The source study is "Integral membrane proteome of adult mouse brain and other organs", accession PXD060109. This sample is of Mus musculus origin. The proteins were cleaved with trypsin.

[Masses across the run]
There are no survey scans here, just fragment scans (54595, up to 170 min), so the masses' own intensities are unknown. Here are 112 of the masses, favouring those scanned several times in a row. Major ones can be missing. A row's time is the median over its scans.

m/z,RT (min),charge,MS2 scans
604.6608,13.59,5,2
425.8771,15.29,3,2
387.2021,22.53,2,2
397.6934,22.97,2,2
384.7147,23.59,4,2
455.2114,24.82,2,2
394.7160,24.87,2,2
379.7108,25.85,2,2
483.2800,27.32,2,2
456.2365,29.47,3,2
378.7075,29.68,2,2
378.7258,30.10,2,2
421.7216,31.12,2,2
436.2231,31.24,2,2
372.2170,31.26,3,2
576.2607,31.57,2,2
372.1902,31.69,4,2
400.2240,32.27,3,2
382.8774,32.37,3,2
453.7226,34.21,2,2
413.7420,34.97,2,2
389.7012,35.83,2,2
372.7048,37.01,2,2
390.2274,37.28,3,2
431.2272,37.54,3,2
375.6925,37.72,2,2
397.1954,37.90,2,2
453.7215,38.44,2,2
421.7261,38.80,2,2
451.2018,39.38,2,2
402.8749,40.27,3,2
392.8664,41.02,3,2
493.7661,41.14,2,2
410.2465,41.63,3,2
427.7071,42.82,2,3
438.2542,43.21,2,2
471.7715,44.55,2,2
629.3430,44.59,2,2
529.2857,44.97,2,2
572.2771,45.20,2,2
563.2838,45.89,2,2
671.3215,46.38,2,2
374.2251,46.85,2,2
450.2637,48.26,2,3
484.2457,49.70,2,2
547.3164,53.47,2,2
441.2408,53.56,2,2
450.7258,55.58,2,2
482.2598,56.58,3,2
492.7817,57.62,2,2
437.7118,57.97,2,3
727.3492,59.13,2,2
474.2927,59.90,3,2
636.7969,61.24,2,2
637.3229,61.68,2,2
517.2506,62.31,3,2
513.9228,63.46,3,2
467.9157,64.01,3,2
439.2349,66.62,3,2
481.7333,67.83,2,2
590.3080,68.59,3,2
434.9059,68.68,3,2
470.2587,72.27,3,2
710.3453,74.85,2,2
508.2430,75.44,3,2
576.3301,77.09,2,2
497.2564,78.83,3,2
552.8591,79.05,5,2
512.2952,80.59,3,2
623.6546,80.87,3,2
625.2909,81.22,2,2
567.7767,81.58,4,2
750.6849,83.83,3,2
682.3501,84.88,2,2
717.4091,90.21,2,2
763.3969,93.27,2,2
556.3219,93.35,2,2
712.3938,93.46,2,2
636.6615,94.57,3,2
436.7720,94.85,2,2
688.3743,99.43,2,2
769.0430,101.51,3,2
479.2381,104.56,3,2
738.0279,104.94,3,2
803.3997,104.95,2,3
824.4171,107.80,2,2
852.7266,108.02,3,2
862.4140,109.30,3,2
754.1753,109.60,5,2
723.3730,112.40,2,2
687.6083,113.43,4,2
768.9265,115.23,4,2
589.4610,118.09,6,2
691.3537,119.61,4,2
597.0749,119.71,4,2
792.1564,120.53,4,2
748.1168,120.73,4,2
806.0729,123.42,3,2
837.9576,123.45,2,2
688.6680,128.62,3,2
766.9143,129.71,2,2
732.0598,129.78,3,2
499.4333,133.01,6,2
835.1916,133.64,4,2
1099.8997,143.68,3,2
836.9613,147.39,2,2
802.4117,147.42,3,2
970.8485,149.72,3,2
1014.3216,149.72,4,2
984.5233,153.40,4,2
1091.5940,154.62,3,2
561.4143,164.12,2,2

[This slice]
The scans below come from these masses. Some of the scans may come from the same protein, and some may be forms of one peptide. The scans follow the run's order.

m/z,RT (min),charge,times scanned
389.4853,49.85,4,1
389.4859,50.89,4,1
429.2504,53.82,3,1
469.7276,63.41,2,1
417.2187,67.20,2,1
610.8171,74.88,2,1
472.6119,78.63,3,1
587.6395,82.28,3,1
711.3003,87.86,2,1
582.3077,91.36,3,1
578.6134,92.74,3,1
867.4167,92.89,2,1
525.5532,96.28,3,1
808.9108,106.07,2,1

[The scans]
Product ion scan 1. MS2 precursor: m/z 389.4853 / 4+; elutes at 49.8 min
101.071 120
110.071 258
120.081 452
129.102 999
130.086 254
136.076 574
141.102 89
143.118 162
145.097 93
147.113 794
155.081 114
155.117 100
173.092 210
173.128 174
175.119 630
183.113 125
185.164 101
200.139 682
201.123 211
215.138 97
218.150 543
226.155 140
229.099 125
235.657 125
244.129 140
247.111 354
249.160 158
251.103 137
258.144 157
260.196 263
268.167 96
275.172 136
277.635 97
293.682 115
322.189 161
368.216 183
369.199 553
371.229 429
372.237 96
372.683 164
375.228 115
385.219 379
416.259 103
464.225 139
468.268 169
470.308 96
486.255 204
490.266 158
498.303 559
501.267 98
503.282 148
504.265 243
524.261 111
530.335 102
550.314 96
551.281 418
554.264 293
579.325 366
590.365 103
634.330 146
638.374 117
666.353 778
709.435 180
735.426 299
Peaks accounted for: 175.119 y(1)+; 369.199 y(3)+; 468.268 y(4)+; 638.374 y(6)+; 735.426 y(7)+; 368.216 y(7)++; 322.189 y(12)++++; 385.219 b(3)+; 498.303 b(4)+; 470.308 a(4)+; 110.071 imm(H)
Matches:
#1 LRDLPPKPGLVGHR | secure, 99%
From: Glycerophosphoinositol inositolphosphodiesterase GDPD2 (Gdpd2, Q9ESM6)

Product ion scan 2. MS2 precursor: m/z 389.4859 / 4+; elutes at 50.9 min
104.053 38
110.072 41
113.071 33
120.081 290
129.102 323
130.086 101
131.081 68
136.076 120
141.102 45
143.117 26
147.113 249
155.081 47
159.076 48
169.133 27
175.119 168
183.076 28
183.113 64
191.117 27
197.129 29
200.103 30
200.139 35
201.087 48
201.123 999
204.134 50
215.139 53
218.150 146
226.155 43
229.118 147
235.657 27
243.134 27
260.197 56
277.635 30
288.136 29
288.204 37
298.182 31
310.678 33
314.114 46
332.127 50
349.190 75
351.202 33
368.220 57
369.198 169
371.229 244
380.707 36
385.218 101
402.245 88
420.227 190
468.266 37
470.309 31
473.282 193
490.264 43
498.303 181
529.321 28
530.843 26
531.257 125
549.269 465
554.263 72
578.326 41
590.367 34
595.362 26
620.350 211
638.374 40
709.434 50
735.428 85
The same precursor as scan 1. Shared peaks include that scan's b(3)+, b(4)+, y(1)+, y(3)+, y(4)+, y(6)+, y(7)+ and y(7)++.
Peaks accounted for: 175.119 y(1)+; 369.198 y(3)+; 468.266 y(4)+; 638.374 y(6)+; 735.428 y(7)+; 368.220 y(7)++; 529.321 y(10)++; 385.218 b(3)+; 498.303 b(4)+; 595.362 b(5)+; 298.182 b(5)++; 578.326 b(5)-NH3+; 402.245 b(7)-NH3++; 470.309 a(4)+; 110.072 imm(H)
Matches:
#1 LRDLPPKPGLVGHR | secure, 99%
From: Glycerophosphoinositol inositolphosphodiesterase GDPD2 (Gdpd2, Q9ESM6)

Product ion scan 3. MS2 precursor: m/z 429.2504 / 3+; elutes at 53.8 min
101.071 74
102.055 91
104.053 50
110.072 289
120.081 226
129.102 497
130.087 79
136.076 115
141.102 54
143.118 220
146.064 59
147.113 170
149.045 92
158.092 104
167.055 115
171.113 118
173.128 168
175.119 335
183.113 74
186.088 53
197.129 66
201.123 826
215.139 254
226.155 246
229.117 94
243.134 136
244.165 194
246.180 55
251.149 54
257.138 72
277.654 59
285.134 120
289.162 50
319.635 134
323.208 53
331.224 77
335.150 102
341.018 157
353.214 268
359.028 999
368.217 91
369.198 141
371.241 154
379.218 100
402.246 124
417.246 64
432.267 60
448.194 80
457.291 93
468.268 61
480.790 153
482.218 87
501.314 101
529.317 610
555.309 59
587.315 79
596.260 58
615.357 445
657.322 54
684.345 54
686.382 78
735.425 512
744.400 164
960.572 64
Against scan 1, the neutral mass is about 269.18 Da lighter. The peaks in common include scan 1's y(1)+, y(3)+, y(4)+, y(7)+ and y(7)++. Moved by the same mass: scan 1's b(4)+ to 229.117 (b(2)+ here).
Peaks accounted for: 175.119 y(1)+; 369.198 y(3)+; 468.268 y(4)+; 735.425 y(7)+; 368.217 y(7)++; 432.267 y(8)++; 960.572 y(9)+; 480.790 y(9)++; 529.317 y(10)++; 353.214 y(10)+++; 229.117 b(2)+; 158.092 y(1)-NH3+; 201.123 a(2)+; 323.208 int(PPK); 110.072 imm(H)
Matches:
#1 DLPPKPGLVGHR | secure, 99%
From: Glycerophosphoinositol inositolphosphodiesterase GDPD2 (Gdpd2, Q9ESM6)

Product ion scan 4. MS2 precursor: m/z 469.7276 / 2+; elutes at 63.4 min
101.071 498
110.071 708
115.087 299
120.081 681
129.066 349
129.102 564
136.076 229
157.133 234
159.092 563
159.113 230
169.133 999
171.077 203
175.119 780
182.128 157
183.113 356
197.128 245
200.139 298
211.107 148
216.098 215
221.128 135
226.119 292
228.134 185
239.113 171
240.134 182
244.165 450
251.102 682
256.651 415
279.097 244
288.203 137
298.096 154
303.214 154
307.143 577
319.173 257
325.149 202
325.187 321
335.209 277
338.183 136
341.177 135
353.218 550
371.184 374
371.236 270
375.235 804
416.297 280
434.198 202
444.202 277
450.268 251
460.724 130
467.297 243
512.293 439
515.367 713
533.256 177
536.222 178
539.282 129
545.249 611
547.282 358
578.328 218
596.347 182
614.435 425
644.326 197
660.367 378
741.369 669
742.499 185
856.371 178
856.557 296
Peaks accounted for: 175.119 y(1)+; 288.203 y(2)+; 375.235 y(3)+; 512.293 y(4)+; 256.651 y(4)++; 341.177 y(5)-NH3++; 460.724 p-H2O++; 101.071 imm(Q); 110.071 imm(H); 159.092 imm(W)
Matches:
#1 [-17.0265]-QEWHSLR | secure, 98%
From: Glycerophosphoinositol inositolphosphodiesterase GDPD2 (Gdpd2, Q9ESM6)
Another precursor seems to contribute: TNSTFNQVVLKR, 3+, precursor 469.60. Ions: 216.098 b(2)+; 303.214 y(2)+; 416.297 y(3)+; 515.367 y(4)+; 614.435 y(5)+; 742.499 y(6)+

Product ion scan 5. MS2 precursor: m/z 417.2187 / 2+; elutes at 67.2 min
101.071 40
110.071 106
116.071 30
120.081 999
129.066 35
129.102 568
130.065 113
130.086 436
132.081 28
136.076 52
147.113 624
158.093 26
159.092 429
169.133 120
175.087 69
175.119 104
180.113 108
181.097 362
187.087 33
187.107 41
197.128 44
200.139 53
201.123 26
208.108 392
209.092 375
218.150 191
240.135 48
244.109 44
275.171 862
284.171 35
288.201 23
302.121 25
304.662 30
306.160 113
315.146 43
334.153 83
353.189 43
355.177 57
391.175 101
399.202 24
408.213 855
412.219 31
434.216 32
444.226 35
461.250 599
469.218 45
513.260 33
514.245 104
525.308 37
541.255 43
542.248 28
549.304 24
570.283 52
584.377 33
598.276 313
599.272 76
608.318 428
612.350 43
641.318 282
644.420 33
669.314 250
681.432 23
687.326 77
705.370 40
Peaks accounted for: 147.113 y(1)+; 218.150 y(2)+; 275.171 y(3)+; 461.250 y(4)+; 608.318 y(5)+; 304.662 y(5)++; 705.370 y(6)+; 353.189 y(6)++; 687.326 b(6)+; 129.102 y(1)-H2O+; 130.086 y(1)-NH3+; 200.139 y(2)-H2O+; 201.123 y(2)-NH3+; 444.226 y(4)-NH3+; 208.108 b(2)-H2O+; 209.092 b(2)-NH3+; 355.177 b(3)-H2O+; 541.255 b(4)-H2O+; 598.276 b(5)-H2O+; 669.314 b(6)-H2O+; 101.071 a(1)+; 408.213 p-H2O++; 129.066 int(GA); 244.109 int(WG); 306.160 int(FW-CO); 315.146 int(WGA); 334.153 int(FW); 391.175 int(FWG); 120.081 imm(F); 159.092 imm(W)
Matches:
#1 QPFWGAK | secure, 99%
From: Glycerophosphoinositol inositolphosphodiesterase GDPD2 (Gdpd2, Q9ESM6)

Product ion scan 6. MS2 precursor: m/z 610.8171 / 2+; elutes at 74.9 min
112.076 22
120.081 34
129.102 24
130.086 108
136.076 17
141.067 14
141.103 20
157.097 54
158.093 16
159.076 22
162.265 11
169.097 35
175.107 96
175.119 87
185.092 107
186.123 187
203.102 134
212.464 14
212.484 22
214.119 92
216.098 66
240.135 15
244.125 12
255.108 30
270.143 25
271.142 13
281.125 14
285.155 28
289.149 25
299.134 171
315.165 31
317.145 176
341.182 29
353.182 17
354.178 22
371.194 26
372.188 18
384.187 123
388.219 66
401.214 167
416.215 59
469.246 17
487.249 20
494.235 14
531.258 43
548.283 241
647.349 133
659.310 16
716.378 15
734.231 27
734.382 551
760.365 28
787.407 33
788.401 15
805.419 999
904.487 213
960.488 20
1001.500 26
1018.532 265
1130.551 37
Peaks accounted for: 175.119 y(1)+; 401.214 y(3)+; 548.283 y(4)+; 647.349 y(5)+; 734.382 y(6)+; 805.419 y(7)+; 904.487 y(8)+; 1018.532 y(9)+; 203.102 b(2)+; 317.145 b(3)+; 416.215 b(4)+; 487.249 b(5)+; 158.093 y(1)-NH3+; 384.187 y(3)-NH3+; 531.258 y(4)-NH3+; 716.378 y(6)-H2O+; 787.407 y(7)-H2O+; 1001.500 y(9)-NH3+; 185.092 b(2)-H2O+; 299.134 b(3)-H2O+; 175.107 a(2)+; 289.149 a(3)+; 388.219 a(4)+; 141.067 int(AS-H2O); 159.076 int(AS); 186.123 int(NV-CO); 214.119 int(NV); 216.098 int(TN); 285.155 int(NVA); 315.165 int(TNV); 372.188 int(NVAS); 120.081 imm(F)
Matches:
#1 TTNVASVFPER | secure, 99%
From: Glycerophosphoinositol inositolphosphodiesterase GDPD2 (Gdpd2, Q9ESM6)

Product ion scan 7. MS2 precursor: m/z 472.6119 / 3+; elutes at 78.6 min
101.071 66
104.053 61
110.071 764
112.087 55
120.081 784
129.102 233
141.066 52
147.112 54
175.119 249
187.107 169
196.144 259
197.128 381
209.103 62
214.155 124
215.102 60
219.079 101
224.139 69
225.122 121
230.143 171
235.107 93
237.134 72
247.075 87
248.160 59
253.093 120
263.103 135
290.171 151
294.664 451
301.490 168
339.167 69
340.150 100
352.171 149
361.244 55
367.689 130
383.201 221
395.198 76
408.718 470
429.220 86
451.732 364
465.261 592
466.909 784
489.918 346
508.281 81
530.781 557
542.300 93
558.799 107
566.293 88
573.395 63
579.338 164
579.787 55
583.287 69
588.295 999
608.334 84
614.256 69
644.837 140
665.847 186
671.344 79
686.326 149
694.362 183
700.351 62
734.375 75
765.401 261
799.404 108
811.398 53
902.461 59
Peaks accounted for: 147.112 y(1)+; 248.160 y(2)+; 361.244 y(3)+; 573.395 y(5)+; 429.220 b(4)+; 542.300 b(5)+; 671.344 b(6)+; 129.102 y(1)-H2O+; 112.087 imm(R-NH3)
Matches:
#1 NRTGLETAVLLTK | probable, 90%
From: Glycerophosphoinositol inositolphosphodiesterase GDPD2 (Gdpd2, Q9ESM6)

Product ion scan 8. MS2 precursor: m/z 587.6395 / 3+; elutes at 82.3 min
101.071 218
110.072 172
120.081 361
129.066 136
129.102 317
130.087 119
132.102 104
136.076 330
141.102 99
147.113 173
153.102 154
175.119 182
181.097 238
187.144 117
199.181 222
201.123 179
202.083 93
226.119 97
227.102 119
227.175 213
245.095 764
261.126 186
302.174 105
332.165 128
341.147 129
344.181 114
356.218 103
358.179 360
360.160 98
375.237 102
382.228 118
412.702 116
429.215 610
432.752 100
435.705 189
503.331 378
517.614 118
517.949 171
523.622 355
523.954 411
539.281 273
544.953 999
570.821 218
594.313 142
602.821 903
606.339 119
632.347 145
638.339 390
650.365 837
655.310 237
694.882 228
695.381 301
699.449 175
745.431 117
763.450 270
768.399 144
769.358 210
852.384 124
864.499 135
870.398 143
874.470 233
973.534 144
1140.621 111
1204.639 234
Peaks accounted for: 147.113 y(1)+; 503.331 y(4)+; 650.365 y(5)+; 763.450 y(6)+; 382.228 y(6)++; 864.499 y(7)+; 432.752 y(7)++; 1204.639 y(10)+; 602.821 y(10)++; 638.339 y(11)++; 694.882 y(12)++; 768.399 y(13)++; 544.953 y(14)+++; 129.066 b(2)+; 226.119 b(3)+; 129.102 y(1)-H2O+; 130.087 y(1)-NH3+; 699.449 y(6)-CH4SO+; 745.431 y(6)-H2O+; 570.821 y(10)-CH4SO++; 594.313 y(10)-NH3++; 606.339 y(11)-CH4SO++; 101.071 a(2)+; 332.165 int(M[+15.9949]LA); 341.147 int(PEN); 358.179 int(PM[+15.9949]L); 429.215 int(APM[+15.9949]L); 655.310 int(PM[+15.9949]LAPE); 695.381 y(12)++ M+1
Matches:
#1 GAPM[+15.9949]LAPENTLM[+15.9949]SLRK | secure, 99%
From: Glycerophosphoinositol inositolphosphodiesterase GDPD2 (Gdpd2, Q9ESM6)

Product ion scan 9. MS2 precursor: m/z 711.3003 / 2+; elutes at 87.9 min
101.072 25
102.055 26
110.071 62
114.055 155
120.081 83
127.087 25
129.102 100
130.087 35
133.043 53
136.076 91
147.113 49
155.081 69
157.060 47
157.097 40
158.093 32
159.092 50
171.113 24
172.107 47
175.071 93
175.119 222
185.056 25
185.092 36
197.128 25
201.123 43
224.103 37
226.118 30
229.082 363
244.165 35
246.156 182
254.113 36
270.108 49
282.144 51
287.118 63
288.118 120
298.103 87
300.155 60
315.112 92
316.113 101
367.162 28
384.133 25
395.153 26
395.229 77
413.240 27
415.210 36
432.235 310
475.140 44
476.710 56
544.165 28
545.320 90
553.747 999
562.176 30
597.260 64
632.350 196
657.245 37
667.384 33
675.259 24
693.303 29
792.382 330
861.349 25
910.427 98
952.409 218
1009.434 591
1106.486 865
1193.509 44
Peaks accounted for: 175.119 y(1)+; 246.156 y(2)+; 432.235 y(3)+; 545.320 y(4)+; 632.350 y(5)+; 792.382 y(6)+; 952.409 y(7)+; 476.710 y(7)++; 1009.434 y(8)+; 1106.486 y(9)+; 553.747 y(9)++; 1193.509 y(10)+; 597.260 y(10)++; 114.055 b(1)+; 229.082 b(2)+; 316.113 b(3)+; 158.093 y(1)-NH3+; 415.210 y(3)-NH3+; 298.103 b(3)-H2O+; 395.153 b(4)-H2O+; 288.118 a(3)+; 127.087 int(PG-CO); 155.081 int(PG); 157.097 int(SP-CO); 185.092 int(SP); 201.123 int(SI); 315.112 int(PGC[+57.0215]); 475.140 int(PGC[+57.0215]C[+57.0215]); 562.176 int(PGC[+57.0215]C[+57.0215]S); 675.259 int(PGC[+57.0215]C[+57.0215]SI); 133.043 imm(C(cam)); 159.092 imm(W)
Matches:
#1 [+42.0106]-ADSPGC[+57.0215]C[+57.0215]SIWAR | secure, 99%
From: Glycerophosphoinositol inositolphosphodiesterase GDPD2 (Gdpd2, Q9ESM6)

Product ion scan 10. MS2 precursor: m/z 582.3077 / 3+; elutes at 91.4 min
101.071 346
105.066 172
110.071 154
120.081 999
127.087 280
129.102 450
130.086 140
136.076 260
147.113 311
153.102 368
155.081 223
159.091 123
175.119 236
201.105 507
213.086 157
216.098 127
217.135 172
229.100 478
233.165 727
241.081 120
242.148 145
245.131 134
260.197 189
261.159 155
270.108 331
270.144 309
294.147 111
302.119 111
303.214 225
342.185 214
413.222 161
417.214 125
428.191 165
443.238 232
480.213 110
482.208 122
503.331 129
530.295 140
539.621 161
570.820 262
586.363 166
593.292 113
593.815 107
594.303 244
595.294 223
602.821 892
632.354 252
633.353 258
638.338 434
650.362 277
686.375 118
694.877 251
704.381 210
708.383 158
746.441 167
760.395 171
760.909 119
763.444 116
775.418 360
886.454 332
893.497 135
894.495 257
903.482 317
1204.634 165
Compared with scan 8, this peptide measures about 16.00 Da lighter. The peaks in common include scan 8's y(1)+, y(4)+, y(5)+, y(6)+, y(10)+, y(10)++ and y(12)++. Moved by the same mass, divided by the ion's charge: scan 8's y(13)++ to 760.395, y(14)+++ to 539.621.
Peaks accounted for: 147.113 y(1)+; 303.214 y(2)+; 503.331 y(4)+; 650.362 y(5)+; 763.444 y(6)+; 1204.634 y(10)+; 602.821 y(10)++; 694.877 y(12)++; 760.395 y(13)++; 539.621 y(14)+++; 638.338 b(7)+; 129.102 y(1)-H2O+; 130.086 y(1)-NH3+; 586.363 y(5)-CH4SO+; 632.354 y(5)-H2O+; 570.820 y(10)-CH4SO++; 593.815 y(10)-H2O++; 594.303 y(10)-NH3++; 686.375 y(12)-NH3++; 101.071 a(2)+; 342.185 int(PML); 413.222 int(APML)
Matches:
#1 GAPMLAPENTLM[+15.9949]SLRK | secure, 99%
From: Glycerophosphoinositol inositolphosphodiesterase GDPD2 (Gdpd2, Q9ESM6)

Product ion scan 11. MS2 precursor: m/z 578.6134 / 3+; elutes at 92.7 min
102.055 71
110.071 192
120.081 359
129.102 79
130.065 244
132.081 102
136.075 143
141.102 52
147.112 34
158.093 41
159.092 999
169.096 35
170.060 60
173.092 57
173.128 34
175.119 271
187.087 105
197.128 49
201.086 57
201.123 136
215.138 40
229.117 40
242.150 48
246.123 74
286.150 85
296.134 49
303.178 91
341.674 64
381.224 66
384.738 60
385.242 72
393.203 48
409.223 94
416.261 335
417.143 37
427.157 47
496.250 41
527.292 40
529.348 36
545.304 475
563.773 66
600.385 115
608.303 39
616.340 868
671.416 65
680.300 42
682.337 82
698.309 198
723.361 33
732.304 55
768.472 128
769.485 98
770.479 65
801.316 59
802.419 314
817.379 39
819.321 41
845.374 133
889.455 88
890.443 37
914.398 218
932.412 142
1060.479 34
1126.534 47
Peaks accounted for: 175.119 y(1)+; 303.178 y(2)+; 416.261 y(3)+; 545.304 y(4)+; 616.340 y(5)+; 802.419 y(6)+; 889.455 y(7)+; 201.123 b(2)+; 409.223 b(4)+; 496.250 b(5)+; 698.309 b(7)+; 845.374 b(8)+; 932.412 b(9)+; 158.093 y(1)-NH3+; 286.150 y(2)-NH3+; 527.292 y(4)-H2O+; 393.203 y(6)-NH3++; 680.300 b(7)-H2O+; 914.398 b(9)-H2O+; 173.128 a(2)+; 381.224 a(4)+; 817.379 a(8)+; 242.150 int(LQ); 296.134 int(SAH); 427.157 int(HSSD); 102.055 imm(E); 110.071 imm(H); 120.081 imm(F); 159.092 imm(W)
Matches:
#1 ISAHSSDFSWAELQR | secure, 99%
From: Glycerophosphoinositol inositolphosphodiesterase GDPD2 (Gdpd2, Q9ESM6)
Another precursor seems to contribute: EASM[+15.9949]VITESPAALQLR, 3+, precursor 577.97. Ions: 201.086 b(2)+; 529.348 y(4)+; 600.385 y(5)+; 671.416 y(6)+; 768.472 y(7)+

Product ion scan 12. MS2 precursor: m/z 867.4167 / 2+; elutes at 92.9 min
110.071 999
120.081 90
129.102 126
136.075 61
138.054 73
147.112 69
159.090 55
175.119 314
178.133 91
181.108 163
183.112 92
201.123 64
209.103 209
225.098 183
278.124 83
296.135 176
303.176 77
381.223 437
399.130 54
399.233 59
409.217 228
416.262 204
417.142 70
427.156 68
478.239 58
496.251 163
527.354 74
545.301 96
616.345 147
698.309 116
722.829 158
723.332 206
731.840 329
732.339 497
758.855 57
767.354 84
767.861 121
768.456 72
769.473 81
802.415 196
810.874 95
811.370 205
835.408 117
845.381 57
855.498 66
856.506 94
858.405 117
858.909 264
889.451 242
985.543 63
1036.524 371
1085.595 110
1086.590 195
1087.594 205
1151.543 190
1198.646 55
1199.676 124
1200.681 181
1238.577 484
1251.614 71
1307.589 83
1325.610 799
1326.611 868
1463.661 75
The same neutral mass as scan 11, in a different charge state and at about the same time. Shared peaks include scan 11's b(8)+, y(1)+, y(2)+, y(3)+, y(4)+, y(5)+, y(6)+ and y(7)+.
Peaks accounted for: 175.119 y(1)+; 303.176 y(2)+; 416.262 y(3)+; 545.301 y(4)+; 616.345 y(5)+; 802.415 y(6)+; 889.451 y(7)+; 1036.524 y(8)+; 1151.543 y(9)+; 1238.577 y(10)+; 1325.610 y(11)+; 731.840 y(12)++; 767.354 y(13)++; 810.874 y(14)++; 201.123 b(2)+; 409.217 b(4)+; 496.251 b(5)+; 698.309 b(7)+; 845.381 b(8)+; 399.233 y(3)-NH3+; 1307.589 y(11)-H2O+; 722.829 y(12)-H2O++; 723.332 y(12)-NH3++; 758.855 y(13)-NH3++; 183.112 b(2)-H2O+; 478.239 b(5)-H2O+; 381.223 a(4)+; 858.405 p-H2O++; 858.909 p-NH3++; 181.108 int(AH-CO); 209.103 int(AH); 225.098 int(HS); 278.124 int(SAH-H2O); 296.135 int(SAH); 427.156 int(HSSD); 110.071 imm(H); 120.081 imm(F); 159.090 imm(W); 732.339 y(12)++ M+1; 767.861 y(13)++ M+1; 1326.611 y(11)+ M+1
Matches:
#1 ISAHSSDFSWAELQR | secure, 99%
From: Glycerophosphoinositol inositolphosphodiesterase GDPD2 (Gdpd2, Q9ESM6)

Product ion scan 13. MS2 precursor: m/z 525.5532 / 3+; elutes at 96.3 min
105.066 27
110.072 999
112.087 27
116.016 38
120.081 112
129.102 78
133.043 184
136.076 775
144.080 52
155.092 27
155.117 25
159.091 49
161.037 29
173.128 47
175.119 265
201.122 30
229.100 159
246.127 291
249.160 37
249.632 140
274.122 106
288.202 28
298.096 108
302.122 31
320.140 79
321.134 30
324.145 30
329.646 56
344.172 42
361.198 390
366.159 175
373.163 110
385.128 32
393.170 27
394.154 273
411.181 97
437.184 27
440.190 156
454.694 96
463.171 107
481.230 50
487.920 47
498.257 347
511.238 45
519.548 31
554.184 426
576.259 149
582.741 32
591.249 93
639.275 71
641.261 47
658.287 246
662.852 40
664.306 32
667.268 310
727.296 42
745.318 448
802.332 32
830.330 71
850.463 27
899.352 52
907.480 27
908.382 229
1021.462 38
Peaks accounted for: 175.119 y(1)+; 361.198 y(2)+; 498.257 y(3)+; 249.632 y(3)++; 658.287 y(4)+; 329.646 y(4)++; 745.318 y(5)+; 373.163 y(5)++; 908.382 y(6)+; 454.694 y(6)++; 1021.462 y(7)+; 511.238 y(7)++; 591.249 y(8)++; 440.190 y(9)+++; 394.154 b(3)+; 554.184 b(4)+; 667.268 b(5)+; 830.330 b(6)+; 344.172 y(2)-NH3+; 481.230 y(3)-NH3+; 641.261 y(4)-NH3+; 321.134 y(4)-NH3++; 582.741 y(8)-NH3++; 899.352 b(7)-H2O+; 116.016 a(1)+; 229.100 a(2)+; 366.159 a(3)+; 639.275 a(5)+; 802.332 a(6)+; 519.548 p-H2O+++; 246.127 int(C[+57.0215]L-CO); 274.122 int(C[+57.0215]L); 298.096 int(HC[+57.0215]); 324.145 int(HW); 385.128 int(SC[+57.0215]H); 411.181 int(LHC[+57.0215]); 437.184 int(C[+57.0215]LY); 110.072 imm(H); 112.087 imm(R-NH3); 133.043 imm(C(cam)); 136.076 imm(Y); 159.091 imm(W)
Matches:
#1 C[+39.9949]LHC[+57.0215]LYSC[+57.0215]HWR | favoured, 70%
From: Glycerophosphoinositol inositolphosphodiesterase GDPD2 (Gdpd2, Q9ESM6), if the peptide is right

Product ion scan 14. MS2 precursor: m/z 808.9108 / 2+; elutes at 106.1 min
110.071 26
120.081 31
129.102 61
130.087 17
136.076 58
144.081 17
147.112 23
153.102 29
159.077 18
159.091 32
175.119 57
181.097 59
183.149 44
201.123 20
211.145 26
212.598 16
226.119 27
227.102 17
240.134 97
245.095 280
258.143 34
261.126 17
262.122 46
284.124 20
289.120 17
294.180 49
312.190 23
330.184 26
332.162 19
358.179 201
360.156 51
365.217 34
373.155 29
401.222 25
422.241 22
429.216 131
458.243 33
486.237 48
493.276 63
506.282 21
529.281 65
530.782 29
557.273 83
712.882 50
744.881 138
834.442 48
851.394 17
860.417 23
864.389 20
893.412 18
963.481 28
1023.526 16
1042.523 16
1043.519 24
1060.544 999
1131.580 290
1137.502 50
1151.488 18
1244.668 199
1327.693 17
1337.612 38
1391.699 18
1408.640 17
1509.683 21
Against scan 8, this peptide measures about 144.09 Da lighter. Recurring here: scan 8's b(3)+. Shifted by that mass, divided by the ion's charge: scan 8's y(5)+ to 506.282 (y(4)+ here), y(10)+ to 1060.544 (y(9)+ here), y(10)++ to 530.782 (y(9)++ here).
Peaks accounted for: 175.119 y(1)+; 506.282 y(4)+; 834.442 y(7)+; 963.481 y(8)+; 1060.544 y(9)+; 530.782 y(9)++; 1131.580 y(10)+; 1244.668 y(11)+; 1391.699 y(12)+; 744.881 y(13)++; 226.119 b(3)+; 373.155 b(4)+; 486.237 b(5)+; 557.273 b(6)+; 1042.523 y(9)-H2O+; 1043.519 y(9)-NH3+; 712.882 y(13)-CH4SO++; 422.241 b(5)-CH4SO+; 493.276 b(6)-CH4SO+; 458.243 a(5)+; 529.281 a(6)+; 201.123 int(SL); 227.102 int(PE); 245.095 int(PM[+15.9949]); 261.126 int(M[+15.9949]L); 332.162 int(M[+15.9949]LA); 358.179 int(PM[+15.9949]L); 429.216 int(APM[+15.9949]L)
Matches:
#1 GAPM[+15.9949]LAPENTLMSLR | secure, 99%
From: Glycerophosphoinositol inositolphosphodiesterase GDPD2 (Gdpd2, Q9ESM6)

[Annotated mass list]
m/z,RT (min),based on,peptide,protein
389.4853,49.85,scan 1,LRDLPPKPGLVGHR,Gdpd2
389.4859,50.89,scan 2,LRDLPPKPGLVGHR,Gdpd2
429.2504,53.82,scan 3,DLPPKPGLVGHR,Gdpd2
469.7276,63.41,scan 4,[-17.0265]-QEWHSLR,Gdpd2
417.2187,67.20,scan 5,QPFWGAK,Gdpd2
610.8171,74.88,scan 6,TTNVASVFPER,Gdpd2
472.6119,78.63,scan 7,NRTGLETAVLLTK,Gdpd2
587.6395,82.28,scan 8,GAPM[+15.9949]LAPENTLM[+15.9949]SLRK,Gdpd2
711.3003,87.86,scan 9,[+42.0106]-ADSPGC[+57.0215]C[+57.0215]SIWAR,Gdpd2
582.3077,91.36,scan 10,GAPMLAPENTLM[+15.9949]SLRK,Gdpd2
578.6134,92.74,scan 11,ISAHSSDFSWAELQR,Gdpd2
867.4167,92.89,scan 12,ISAHSSDFSWAELQR,Gdpd2
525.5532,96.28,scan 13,C[+39.9949]LHC[+57.0215]LYSC[+57.0215]HWR (uncertain),"Gdpd2, if the peptide is right"
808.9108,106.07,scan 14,GAPM[+15.9949]LAPENTLMSLR,Gdpd2

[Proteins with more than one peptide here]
- Scans 1, 2, 3, 4, 5, 6, 7, 8, 9, 10, 11, 12 and 14: 10 peptides of Glycerophosphoinositol inositolphosphodiesterase GDPD2 (Gdpd2, Q9ESM6). These scans cover residues 2-13, 144-150, 218-247, 279-304, 315-321 and 520-532 of its 539 residues. Scan 13 may belong here too.